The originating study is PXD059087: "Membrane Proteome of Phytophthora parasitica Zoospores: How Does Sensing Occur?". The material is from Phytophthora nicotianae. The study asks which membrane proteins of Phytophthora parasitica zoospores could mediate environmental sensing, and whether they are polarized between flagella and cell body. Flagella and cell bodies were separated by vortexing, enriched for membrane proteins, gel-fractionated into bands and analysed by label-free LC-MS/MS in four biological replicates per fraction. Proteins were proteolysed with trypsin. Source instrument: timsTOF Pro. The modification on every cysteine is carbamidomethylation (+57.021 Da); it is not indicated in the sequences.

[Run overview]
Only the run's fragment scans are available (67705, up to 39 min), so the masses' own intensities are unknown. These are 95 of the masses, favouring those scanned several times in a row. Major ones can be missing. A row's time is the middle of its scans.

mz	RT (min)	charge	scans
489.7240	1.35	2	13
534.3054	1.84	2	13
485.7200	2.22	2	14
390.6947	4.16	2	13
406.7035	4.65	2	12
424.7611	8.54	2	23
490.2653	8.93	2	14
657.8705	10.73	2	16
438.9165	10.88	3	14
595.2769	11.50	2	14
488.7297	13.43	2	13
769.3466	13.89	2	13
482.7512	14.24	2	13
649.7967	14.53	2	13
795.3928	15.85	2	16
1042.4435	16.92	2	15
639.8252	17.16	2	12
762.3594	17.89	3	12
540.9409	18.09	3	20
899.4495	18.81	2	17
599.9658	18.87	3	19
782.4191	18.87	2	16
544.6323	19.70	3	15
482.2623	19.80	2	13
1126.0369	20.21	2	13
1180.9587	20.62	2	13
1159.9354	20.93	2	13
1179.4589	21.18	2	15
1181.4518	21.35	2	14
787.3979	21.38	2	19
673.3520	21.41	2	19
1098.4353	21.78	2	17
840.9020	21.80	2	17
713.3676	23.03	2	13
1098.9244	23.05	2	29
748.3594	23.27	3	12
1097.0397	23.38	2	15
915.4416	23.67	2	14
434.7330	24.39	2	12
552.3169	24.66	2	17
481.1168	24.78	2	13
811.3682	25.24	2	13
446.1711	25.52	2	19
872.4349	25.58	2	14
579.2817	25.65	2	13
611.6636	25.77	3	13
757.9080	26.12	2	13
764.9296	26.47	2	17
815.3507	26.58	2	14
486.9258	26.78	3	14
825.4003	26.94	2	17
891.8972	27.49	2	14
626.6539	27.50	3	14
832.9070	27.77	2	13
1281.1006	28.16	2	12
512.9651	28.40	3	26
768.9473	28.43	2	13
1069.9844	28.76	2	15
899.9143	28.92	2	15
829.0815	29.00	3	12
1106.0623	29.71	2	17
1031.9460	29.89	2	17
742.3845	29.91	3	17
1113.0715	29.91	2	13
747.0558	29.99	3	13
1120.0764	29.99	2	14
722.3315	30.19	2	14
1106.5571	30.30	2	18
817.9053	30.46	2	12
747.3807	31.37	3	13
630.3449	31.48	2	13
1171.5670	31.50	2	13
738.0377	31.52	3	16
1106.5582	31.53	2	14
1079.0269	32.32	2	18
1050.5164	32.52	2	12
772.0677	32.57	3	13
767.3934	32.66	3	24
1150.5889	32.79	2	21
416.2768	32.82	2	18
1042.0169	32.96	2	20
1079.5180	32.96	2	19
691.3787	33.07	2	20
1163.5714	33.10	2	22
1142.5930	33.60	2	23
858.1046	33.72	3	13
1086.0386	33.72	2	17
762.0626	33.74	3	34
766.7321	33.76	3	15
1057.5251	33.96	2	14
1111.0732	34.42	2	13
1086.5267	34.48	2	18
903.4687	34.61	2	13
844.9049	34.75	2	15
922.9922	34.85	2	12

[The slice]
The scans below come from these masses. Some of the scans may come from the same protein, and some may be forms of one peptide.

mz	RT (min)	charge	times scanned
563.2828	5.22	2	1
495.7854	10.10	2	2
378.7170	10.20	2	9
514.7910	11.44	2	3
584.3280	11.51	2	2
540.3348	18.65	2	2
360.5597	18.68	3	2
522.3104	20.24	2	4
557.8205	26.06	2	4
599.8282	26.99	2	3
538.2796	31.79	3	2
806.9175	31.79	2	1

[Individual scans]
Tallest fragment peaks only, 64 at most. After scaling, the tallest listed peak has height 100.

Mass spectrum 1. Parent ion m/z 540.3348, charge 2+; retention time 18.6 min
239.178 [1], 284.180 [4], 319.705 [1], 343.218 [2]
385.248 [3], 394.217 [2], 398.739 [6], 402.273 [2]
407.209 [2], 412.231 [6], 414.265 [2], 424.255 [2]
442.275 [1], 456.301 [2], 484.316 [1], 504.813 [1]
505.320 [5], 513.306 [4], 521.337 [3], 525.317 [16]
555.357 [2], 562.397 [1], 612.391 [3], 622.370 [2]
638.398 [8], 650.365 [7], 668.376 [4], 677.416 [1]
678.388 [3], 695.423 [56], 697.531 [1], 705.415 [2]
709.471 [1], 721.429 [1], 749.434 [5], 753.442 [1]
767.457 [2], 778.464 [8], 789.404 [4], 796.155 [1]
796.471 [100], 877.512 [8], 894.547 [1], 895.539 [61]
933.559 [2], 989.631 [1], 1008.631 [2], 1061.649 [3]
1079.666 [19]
Peptide candidates:
* ALVTGILQHK [99%]
Protein: Ras-related protein Rab (AM587_10012969, A0A0W8DX21)
Labelled peaks: y5++ (319.705), b4 (385.248), y7++ (398.739), y3 (412.231), b5-H2O (424.255), y9++ (504.813), y4 (525.317), b6 (555.357), y5 (638.398), y6-NH3 (678.388), y6 (695.423), y7-H2O (778.464), y7 (796.471), y8 (895.539), b9 (933.559), y9 (1008.631), precursor (1079.666)

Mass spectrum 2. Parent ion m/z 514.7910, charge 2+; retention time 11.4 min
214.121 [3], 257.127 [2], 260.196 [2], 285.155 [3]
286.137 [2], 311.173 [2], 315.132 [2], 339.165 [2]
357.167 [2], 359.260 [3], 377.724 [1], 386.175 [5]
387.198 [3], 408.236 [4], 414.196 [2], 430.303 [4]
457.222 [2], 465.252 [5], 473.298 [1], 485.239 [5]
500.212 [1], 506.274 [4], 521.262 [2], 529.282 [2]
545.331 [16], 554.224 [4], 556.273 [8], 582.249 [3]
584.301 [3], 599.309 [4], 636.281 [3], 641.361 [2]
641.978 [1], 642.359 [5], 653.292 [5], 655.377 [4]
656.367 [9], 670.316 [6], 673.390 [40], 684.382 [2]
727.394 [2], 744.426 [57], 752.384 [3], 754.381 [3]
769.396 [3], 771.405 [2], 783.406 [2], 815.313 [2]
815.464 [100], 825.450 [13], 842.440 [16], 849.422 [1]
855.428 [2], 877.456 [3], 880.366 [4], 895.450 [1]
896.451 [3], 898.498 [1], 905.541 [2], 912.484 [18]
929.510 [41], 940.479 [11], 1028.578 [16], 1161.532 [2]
Peptide candidates:
* VNAAQDAVIK [99%]
Protein: Ras-related protein Rab (AM587_10012969, A0A0W8DX21)
Labelled peaks: b2 (214.121), int NAA (257.127), y2 (260.196), b3 (285.155), int AQD (315.132), b4-NH3 (339.165), y3 (359.260), y8++ (408.236), int QDAV (414.196), y4 (430.303), y9++ (465.252), precursor-NH3++ (506.274), y5 (545.331), b6-NH3 (582.249), b7-NH3 (653.292), y6-H2O (655.377), y6-NH3 (656.367), b7 (670.316), y6 (673.390), y7-NH3 (727.394), y7 (744.426), b8 (769.396), y8 (815.464), y9-NH3 (912.484), y9 (929.510), precursor (1028.578)

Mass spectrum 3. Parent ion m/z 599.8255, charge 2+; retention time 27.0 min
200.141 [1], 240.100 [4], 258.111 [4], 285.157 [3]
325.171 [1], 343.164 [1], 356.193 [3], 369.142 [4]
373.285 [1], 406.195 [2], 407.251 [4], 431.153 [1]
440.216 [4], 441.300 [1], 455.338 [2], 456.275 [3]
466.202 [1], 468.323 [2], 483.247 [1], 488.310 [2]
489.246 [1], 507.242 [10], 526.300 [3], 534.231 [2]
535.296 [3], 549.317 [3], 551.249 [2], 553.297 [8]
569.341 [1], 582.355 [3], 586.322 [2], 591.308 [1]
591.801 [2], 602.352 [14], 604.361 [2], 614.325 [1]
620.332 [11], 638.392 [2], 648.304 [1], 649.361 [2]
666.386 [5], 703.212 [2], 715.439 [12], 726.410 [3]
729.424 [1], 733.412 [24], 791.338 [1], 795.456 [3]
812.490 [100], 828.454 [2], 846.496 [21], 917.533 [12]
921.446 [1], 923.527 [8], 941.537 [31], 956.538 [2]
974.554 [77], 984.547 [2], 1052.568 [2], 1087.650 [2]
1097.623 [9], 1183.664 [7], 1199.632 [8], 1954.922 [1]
Peptide candidates:
* EQEPLNDLIK [99%]
Protein: MOB kinase activator 1 B (AM587_10010404, W2GCJ7)
Labelled peaks: b2-H2O (240.100), b2 (258.111), int LND (343.164), b3-H2O (369.142), y3 (373.285), int PLND (440.216), b4-H2O (466.202), y4 (488.310), y9-H2O++ (526.300), y9++ (535.296), int PLNDL (553.297), precursor-NH3++ (591.308), y5 (602.352), int PLNDLI (666.386), y6 (715.439), y7-NH3 (795.456), y7 (812.490), b8-H2O (921.446), y8-H2O (923.527), y8 (941.537), y9-NH3 (1052.568)

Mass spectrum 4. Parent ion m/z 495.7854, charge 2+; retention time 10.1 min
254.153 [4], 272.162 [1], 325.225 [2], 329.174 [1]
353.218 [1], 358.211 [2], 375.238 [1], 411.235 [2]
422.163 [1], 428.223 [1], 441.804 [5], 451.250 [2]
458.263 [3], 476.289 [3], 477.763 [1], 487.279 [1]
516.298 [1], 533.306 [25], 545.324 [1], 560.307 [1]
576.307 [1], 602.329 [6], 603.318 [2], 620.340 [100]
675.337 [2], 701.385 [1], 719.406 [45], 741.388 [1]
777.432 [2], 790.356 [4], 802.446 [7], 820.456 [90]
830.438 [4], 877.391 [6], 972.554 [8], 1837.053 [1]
Peptide candidates:
* AVTVSGTTVR [99%]
Protein: Ras-related protein Rab (AM587_10012969, A0A0W8DX21)
Labelled peaks: b3-H2O (254.153), b3 (272.162), b4-H2O (353.218), y3-NH3 (358.211), y3 (375.238), b5 (458.263), y4 (476.289), y5 (533.306), y6-H2O (602.329), y6-NH3 (603.318), y6 (620.340), y7 (719.406), y8-H2O (802.446), y8 (820.456)

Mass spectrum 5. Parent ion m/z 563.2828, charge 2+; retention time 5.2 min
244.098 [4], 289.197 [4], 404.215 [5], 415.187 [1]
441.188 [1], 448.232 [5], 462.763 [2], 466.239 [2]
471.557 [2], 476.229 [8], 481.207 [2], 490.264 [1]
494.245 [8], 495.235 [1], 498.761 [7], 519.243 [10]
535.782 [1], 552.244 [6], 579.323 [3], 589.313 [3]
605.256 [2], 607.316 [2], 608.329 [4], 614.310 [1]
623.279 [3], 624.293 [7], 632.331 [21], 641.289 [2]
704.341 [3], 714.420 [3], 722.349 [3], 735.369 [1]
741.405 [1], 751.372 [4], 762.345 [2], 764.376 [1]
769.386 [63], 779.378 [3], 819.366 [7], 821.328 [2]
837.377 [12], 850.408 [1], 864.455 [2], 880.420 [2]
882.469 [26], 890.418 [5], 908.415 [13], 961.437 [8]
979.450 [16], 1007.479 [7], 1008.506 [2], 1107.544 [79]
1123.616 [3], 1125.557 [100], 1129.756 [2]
Peptide candidates:
* ENIHIDDAAK [99%]
Protein: Ras-related protein Rab (AM587_10012969, A0A0W8DX21)
Labelled peaks: y4 (404.215), int IDDA (415.187), b4-H2O (476.229), int HIDD (481.207), y9++ (498.761), y5 (519.243), a5 (579.323), b5-H2O (589.313), b5 (607.316), y6 (632.331), b6-H2O (704.341), b6 (722.349), y7-H2O (751.372), y7 (769.386), b7-H2O (819.366), b7 (837.377), y8-H2O (864.455), a8 (880.420), y8 (882.469), b8 (908.415), b9-H2O (961.437), b9 (979.450), precursor (1125.557)

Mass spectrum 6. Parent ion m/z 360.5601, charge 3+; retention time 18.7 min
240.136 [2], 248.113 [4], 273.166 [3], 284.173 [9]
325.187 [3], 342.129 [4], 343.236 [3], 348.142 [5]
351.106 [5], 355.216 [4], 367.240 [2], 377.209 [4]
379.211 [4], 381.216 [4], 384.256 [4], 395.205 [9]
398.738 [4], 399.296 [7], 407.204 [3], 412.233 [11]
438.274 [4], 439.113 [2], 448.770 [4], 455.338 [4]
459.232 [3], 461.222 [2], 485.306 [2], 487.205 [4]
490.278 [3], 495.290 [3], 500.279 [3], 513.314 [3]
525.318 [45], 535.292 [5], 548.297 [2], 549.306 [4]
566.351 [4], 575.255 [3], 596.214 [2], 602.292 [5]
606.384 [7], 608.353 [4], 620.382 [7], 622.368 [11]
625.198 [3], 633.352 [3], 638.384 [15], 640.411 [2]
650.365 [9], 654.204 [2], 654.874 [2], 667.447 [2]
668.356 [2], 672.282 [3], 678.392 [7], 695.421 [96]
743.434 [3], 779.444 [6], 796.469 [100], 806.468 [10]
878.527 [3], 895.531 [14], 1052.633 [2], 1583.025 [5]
Same neutral mass as scan 1, in a different charge state and at about the same time. Recurring here: that scan's y3, y4, y6, y7, y7++ and y8.
Peptide candidates:
* ALVTGILQHK [99%]
Protein: Ras-related protein Rab (AM587_10012969, A0A0W8DX21)
Labelled peaks: y2 (284.173), b4-H2O (367.240), int LQH (379.211), y3-NH3 (395.205), y7++ (398.738), y3 (412.233), y4 (525.318), y6-NH3 (678.392), y6 (695.421), y7-NH3 (779.444), y7 (796.469), y8 (895.531)

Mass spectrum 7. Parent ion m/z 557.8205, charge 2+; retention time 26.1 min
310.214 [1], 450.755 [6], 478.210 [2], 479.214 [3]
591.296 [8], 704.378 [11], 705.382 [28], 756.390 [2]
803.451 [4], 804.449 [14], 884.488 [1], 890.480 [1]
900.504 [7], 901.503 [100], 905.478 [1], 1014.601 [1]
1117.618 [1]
Peptide candidates:
* TLPVILCGNK [99%]
Protein: Ras-related protein Rab (AM587_10012969, A0A0W8DX21)
Labelled peaks: y8++ (450.755), y4 (478.210), y5 (591.296), y6 (704.378), y7 (803.451), y8 (900.504)

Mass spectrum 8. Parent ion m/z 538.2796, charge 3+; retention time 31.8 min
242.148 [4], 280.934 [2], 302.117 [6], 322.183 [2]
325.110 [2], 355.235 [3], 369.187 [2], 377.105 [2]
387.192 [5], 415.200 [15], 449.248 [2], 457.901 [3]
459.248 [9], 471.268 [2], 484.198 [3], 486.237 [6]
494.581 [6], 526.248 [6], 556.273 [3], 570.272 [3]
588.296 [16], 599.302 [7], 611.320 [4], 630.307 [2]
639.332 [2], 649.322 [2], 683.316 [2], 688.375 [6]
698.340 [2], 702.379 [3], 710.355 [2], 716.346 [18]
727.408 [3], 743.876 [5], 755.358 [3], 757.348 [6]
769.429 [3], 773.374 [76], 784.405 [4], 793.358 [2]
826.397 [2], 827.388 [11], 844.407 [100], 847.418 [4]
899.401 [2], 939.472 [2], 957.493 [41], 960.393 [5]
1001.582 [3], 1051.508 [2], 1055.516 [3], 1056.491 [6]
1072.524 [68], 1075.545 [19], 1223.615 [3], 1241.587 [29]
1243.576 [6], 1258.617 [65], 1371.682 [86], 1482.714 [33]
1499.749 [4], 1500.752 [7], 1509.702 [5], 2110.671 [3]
Peptide candidates:
* LQLWDIAGQEHFR [99%]
Protein: Ras-related protein Rab (AM587_10012969, A0A0W8DX21)
Labelled peaks: b2 (242.148), int WD (302.117), y2 (322.183), b3 (355.235), y6++ (387.192), int LWD (415.200), y11+++ (457.901), y3 (459.248), int WDIA (486.237), y4-H2O (570.272), y4 (588.296), y5-H2O (698.340), y5 (716.346), y6-H2O (755.358), b6 (769.429), y6 (773.374), y7-H2O (826.397), y7-NH3 (827.388), y7 (844.407), y8-H2O (939.472), y8 (957.493), y9 (1072.524), y10-NH3 (1241.587), y10 (1258.617), y11 (1371.682), y12-NH3 (1482.714), y12 (1499.749)

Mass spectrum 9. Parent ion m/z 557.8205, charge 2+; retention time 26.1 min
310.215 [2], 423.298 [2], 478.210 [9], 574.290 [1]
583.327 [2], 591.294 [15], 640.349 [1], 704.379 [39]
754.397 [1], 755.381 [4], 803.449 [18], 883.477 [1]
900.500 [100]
Same precursor as scan 7 and at about the same time. Shared peaks include scan 7's y4, y5, y6, y7 and y8.
Peptide candidates:
* TLPVILCGNK [99%]
Protein: Ras-related protein Rab (AM587_10012969, A0A0W8DX21)
Labelled peaks: int LPV (310.215), int LPVI (423.298), y4 (478.210), int PVILC (583.327), y5 (591.294), int PVILCG (640.349), y6 (704.379), y7 (803.449), y8-NH3 (883.477), y8 (900.500)

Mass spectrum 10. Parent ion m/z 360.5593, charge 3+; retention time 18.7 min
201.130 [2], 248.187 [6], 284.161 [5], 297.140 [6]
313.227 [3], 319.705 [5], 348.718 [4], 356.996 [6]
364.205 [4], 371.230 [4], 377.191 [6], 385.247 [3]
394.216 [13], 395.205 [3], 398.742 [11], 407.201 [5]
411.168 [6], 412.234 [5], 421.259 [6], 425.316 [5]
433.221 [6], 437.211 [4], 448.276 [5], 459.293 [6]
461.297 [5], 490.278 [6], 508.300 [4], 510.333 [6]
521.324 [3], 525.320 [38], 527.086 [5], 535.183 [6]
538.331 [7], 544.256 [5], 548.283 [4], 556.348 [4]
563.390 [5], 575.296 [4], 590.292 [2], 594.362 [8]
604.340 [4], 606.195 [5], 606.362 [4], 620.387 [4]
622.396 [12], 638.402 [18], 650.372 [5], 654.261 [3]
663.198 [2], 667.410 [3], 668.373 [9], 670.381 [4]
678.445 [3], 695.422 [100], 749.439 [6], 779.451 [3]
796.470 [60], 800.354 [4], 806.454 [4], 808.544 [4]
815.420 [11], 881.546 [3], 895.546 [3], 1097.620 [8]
Same neutral mass as scan 1, at another charge and at about the same time. The peaks in common include scan 1's y3, y4, y5, y5++, y6, y7, y7++ and y8.
Peptide candidates:
* ALVTGILQHK [99%]
Protein: Ras-related protein Rab (AM587_10012969, A0A0W8DX21)
Labelled peaks: y5++ (319.705), int LVTG (371.230), b4 (385.247), y3-NH3 (395.205), y7++ (398.742), y3 (412.234), y8++ (448.276), y4-NH3 (508.300), y4 (525.320), y5 (638.402), y6 (695.422), y7-NH3 (779.451), y7 (796.470), y8 (895.546)

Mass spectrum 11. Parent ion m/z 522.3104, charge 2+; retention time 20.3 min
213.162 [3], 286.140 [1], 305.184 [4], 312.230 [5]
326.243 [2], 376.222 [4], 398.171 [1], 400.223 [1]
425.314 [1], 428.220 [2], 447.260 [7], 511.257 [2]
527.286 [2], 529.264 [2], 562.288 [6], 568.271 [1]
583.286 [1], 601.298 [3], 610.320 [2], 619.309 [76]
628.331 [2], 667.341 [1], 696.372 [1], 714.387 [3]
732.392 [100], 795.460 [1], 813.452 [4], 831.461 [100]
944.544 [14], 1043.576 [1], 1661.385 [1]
Peptide candidates:
* VLVLGDAATGK [99%]
Protein: Ras-related protein Rab (AM587_10012969, A0A0W8DX21)
Labelled peaks: b2 (213.162), int LGD (286.140), y3 (305.184), b3 (312.230), y4 (376.222), b4 (425.314), y5 (447.260), y6 (562.288), y7-H2O (601.298), y7 (619.309), y8-H2O (714.387), y8 (732.392), y9-H2O (813.452), y9 (831.461), y10 (944.544)

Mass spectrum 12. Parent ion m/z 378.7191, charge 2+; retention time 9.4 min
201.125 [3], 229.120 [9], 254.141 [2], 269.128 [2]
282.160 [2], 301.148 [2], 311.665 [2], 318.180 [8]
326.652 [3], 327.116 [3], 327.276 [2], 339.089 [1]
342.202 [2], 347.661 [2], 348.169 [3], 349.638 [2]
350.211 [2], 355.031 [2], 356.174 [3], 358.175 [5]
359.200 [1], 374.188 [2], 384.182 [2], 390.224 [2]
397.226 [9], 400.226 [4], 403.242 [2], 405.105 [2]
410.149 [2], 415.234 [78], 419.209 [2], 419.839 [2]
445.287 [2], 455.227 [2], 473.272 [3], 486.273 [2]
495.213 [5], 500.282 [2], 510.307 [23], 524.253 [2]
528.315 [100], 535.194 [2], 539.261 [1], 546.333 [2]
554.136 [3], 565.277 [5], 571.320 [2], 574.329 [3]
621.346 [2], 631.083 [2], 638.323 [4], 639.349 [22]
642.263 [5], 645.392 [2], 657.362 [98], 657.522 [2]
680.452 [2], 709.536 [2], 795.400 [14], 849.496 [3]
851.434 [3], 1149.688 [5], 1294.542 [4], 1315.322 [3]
Peptide candidates:
* VELPNGK [95%]
Protein: Ras-related protein Rab (AM587_10012969, A0A0W8DX21)
Labelled peaks: a2 (201.125), b2 (229.120), int PNG (269.128), y3 (318.180), b3 (342.202), y4 (415.234), y5 (528.315), y6-H2O (639.349), y6 (657.362)

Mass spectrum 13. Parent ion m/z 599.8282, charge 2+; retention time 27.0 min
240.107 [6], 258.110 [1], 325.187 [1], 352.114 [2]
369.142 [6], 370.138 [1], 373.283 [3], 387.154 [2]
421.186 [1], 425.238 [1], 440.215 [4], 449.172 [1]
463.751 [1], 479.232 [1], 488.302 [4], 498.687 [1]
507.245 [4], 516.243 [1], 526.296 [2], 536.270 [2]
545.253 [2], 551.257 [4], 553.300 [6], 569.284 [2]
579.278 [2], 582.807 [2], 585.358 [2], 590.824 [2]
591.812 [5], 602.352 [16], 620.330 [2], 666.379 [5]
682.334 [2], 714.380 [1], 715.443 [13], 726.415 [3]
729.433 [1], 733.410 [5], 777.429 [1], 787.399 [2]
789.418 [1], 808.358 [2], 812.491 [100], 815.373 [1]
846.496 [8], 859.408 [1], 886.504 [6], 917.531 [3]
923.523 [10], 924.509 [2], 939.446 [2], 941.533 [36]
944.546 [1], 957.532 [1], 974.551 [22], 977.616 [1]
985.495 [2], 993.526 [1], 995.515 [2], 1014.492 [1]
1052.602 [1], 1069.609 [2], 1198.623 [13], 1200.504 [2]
The same precursor as scan 3 and at about the same time. Recurring here: that scan's b2, y3, y4, y5, y6, y7 and y8.
Peptide candidates:
* EQEPLNDLIK [90%]
Protein: MOB kinase activator 1 B (AM587_10010404, W2GCJ7)
Labelled peaks: b2 (258.110), int PLN (325.187), b3-H2O (369.142), y3 (373.283), b3 (387.154), int PLND (440.215), y4 (488.302), y9-H2O++ (526.296), int PLNDL (553.300), b5-H2O (579.278), precursor-H2O++ (590.824), y5 (602.352), y6 (715.443), b7-H2O (808.358), y7 (812.491), y8-H2O (923.523), y8-NH3 (924.509), b8 (939.446), y8 (941.533), y9 (1069.609)

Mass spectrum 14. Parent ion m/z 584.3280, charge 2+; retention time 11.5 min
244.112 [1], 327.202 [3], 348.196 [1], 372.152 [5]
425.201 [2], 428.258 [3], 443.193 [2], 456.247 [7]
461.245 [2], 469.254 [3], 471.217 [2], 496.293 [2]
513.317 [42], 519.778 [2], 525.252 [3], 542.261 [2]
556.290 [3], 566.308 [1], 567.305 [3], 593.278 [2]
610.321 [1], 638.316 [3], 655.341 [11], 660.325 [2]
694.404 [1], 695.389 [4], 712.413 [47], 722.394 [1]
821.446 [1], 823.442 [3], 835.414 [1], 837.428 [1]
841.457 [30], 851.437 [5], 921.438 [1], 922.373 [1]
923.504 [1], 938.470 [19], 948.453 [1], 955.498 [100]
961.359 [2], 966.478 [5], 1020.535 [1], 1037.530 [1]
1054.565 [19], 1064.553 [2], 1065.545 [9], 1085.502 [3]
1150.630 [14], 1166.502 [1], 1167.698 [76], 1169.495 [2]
Peptide candidates: none found

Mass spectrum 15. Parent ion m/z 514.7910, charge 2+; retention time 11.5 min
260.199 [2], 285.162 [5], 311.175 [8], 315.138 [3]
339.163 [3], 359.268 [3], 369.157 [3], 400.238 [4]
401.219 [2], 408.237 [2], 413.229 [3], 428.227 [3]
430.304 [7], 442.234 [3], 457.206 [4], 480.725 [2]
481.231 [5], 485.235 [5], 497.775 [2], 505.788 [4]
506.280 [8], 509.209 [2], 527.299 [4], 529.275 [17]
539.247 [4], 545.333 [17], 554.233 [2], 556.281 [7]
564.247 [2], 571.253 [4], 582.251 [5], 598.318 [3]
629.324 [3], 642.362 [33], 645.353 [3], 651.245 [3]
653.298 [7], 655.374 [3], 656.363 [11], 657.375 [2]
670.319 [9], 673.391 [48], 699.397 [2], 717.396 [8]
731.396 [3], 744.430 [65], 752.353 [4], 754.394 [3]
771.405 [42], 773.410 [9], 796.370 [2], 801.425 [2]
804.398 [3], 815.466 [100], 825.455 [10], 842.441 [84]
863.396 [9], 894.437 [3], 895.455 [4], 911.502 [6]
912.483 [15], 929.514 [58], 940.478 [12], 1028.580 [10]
Same precursor as scan 2 and at about the same time. Shared peaks include scan 2's y3, y4, y5, y6, y7, y8, y8++ and y9.
Peptide candidates:
* VNAAQDAVIK [99%]
Protein: Ras-related protein Rab (AM587_10012969, A0A0W8DX21)
Labelled peaks: y2 (260.199), y3 (359.268), y8++ (408.237), y4 (430.304), precursor-H2O++ (505.788), precursor-NH3++ (506.280), y5 (545.333), b6-NH3 (582.251), b7-NH3 (653.298), y6-NH3 (656.363), b7 (670.319), y6 (673.391), y7 (744.430), y8 (815.466), y9-H2O (911.502), y9-NH3 (912.483), y9 (929.514), precursor (1028.580)

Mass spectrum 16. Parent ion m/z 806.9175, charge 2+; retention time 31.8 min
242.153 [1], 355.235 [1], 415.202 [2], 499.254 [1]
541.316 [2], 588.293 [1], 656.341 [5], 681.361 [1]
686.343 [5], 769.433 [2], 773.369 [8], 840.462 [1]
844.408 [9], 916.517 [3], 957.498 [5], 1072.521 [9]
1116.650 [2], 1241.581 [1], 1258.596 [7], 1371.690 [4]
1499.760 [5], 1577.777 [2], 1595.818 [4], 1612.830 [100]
The same neutral mass as scan 8, in a different charge state and at about the same time. Recurring here: scan 8's y4, y6, y7, y8, y9, y10, y11 and y12.
Peptide candidates:
* LQLWDIAGQEHFR [99%]
Protein: Ras-related protein Rab (AM587_10012969, A0A0W8DX21)
Labelled peaks: b2 (242.153), b3 (355.235), int LWD (415.202), b4 (541.316), y4 (588.293), b5 (656.341), y11++ (686.343), b6 (769.433), y6 (773.369), b7 (840.462), y7 (844.408), y8 (957.498), y9 (1072.521), y10-NH3 (1241.581), y10 (1258.596), y11 (1371.690), y12 (1499.760), precursor (1612.830)

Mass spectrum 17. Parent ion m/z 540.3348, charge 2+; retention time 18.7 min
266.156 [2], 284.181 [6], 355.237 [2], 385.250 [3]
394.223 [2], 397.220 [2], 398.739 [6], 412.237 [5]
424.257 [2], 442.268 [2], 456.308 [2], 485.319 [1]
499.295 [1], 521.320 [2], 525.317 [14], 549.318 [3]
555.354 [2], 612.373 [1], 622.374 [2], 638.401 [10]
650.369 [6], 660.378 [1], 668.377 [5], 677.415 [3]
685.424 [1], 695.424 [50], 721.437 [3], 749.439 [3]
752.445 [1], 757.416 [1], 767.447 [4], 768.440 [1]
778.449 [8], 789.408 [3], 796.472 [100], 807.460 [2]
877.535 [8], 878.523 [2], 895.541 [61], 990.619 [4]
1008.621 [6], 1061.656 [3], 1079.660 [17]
Same precursor as scan 1 and at about the same time. Shared peaks include scan 1's y3, y4, y5, y6, y7, y7++, y8 and y9.
Peptide candidates:
* ALVTGILQHK [99%]
Protein: Ras-related protein Rab (AM587_10012969, A0A0W8DX21)
Labelled peaks: int ILQ (355.237), b4 (385.250), y3-H2O (394.223), y7++ (398.739), y3 (412.237), b5-H2O (424.257), b5 (442.268), y4 (525.317), b6 (555.354), y5 (638.401), y6 (695.424), y7 (796.472), y8-H2O (877.535), y8-NH3 (878.523), y8 (895.541), y9-H2O (990.619), y9 (1008.621), precursor (1079.660)

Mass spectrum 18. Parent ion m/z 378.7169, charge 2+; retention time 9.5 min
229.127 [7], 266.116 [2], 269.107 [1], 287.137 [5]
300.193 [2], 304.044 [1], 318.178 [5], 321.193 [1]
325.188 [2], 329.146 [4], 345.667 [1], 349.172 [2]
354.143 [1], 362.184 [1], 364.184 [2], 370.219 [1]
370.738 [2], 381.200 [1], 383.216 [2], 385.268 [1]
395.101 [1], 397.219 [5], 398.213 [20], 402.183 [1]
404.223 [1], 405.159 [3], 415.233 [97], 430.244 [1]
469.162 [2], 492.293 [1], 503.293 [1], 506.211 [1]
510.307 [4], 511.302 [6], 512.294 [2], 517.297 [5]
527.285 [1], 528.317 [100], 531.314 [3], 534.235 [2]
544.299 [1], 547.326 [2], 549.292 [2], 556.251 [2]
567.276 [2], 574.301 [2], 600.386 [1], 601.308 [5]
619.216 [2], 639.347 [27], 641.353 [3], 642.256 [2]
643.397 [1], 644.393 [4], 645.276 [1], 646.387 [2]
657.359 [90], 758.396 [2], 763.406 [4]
Same precursor as scan 12 and at about the same time. Shared peaks include that scan's y3, y4, y5 and y6.
Peptide candidates:
* VELPNGK [98%]
Protein: Ras-related protein Rab (AM587_10012969, A0A0W8DX21)
Labelled peaks: y3 (318.178), int LPN (325.188), y4-H2O (397.219), y4 (415.233), y5 (528.317), y6-H2O (639.347), y6 (657.359)

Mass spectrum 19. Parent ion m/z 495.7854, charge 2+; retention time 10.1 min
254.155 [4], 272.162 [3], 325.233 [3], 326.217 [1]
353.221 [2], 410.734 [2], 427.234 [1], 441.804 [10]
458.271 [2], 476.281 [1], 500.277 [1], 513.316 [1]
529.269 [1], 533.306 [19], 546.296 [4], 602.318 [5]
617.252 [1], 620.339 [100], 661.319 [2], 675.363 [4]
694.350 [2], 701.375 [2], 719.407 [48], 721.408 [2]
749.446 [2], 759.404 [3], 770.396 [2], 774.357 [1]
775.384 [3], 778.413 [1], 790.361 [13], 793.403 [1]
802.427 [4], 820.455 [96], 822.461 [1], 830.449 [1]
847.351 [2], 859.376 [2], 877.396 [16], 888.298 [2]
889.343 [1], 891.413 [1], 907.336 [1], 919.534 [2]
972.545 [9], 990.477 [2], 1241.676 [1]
Same precursor as scan 4 and at about the same time. Recurring here: that scan's b3, y4, y5, y6, y7 and y8.
Peptide candidates:
* AVTVSGTTVR [99%]
Protein: Ras-related protein Rab (AM587_10012969, A0A0W8DX21)
Labelled peaks: b3 (272.162), b4-H2O (353.221), y8++ (410.734), y4-H2O (458.271), y4 (476.281), y5 (533.306), y6 (620.339), y7 (719.407), y8 (820.455)

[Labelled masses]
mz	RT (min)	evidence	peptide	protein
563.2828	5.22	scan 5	ENIHIDDAAK	Ras-related protein Rab (A0A0W8DX21)
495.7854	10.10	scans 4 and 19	AVTVSGTTVR	Ras-related protein Rab (A0A0W8DX21)
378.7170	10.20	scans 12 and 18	VELPNGK	Ras-related protein Rab (A0A0W8DX21)
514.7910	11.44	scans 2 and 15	VNAAQDAVIK	Ras-related protein Rab (A0A0W8DX21)
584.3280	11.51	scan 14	unknown	-
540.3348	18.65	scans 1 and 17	ALVTGILQHK	Ras-related protein Rab (A0A0W8DX21)
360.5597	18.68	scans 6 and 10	ALVTGILQHK	Ras-related protein Rab (A0A0W8DX21)
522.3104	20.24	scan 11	VLVLGDAATGK	Ras-related protein Rab (A0A0W8DX21)
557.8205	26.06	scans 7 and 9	TLPVILCGNK	Ras-related protein Rab (A0A0W8DX21)
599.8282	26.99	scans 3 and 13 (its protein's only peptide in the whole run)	EQEPLNDLIK	MOB kinase activator 1 B (W2GCJ7) (rests on one peptide)
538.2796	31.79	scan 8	LQLWDIAGQEHFR	Ras-related protein Rab (A0A0W8DX21)
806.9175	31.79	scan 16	LQLWDIAGQEHFR	Ras-related protein Rab (A0A0W8DX21)

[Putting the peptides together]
- Scans 1, 2, 4, 5, 6, 7, 8, 9, 10, 11, 12, 15, 16, 17, 18 and 19: 8 peptides of Ras-related protein Rab (AM587_10012969, A0A0W8DX21). These scans cover residues 6-26, 54-76, 115-131 and 162-181 of its 218 residues.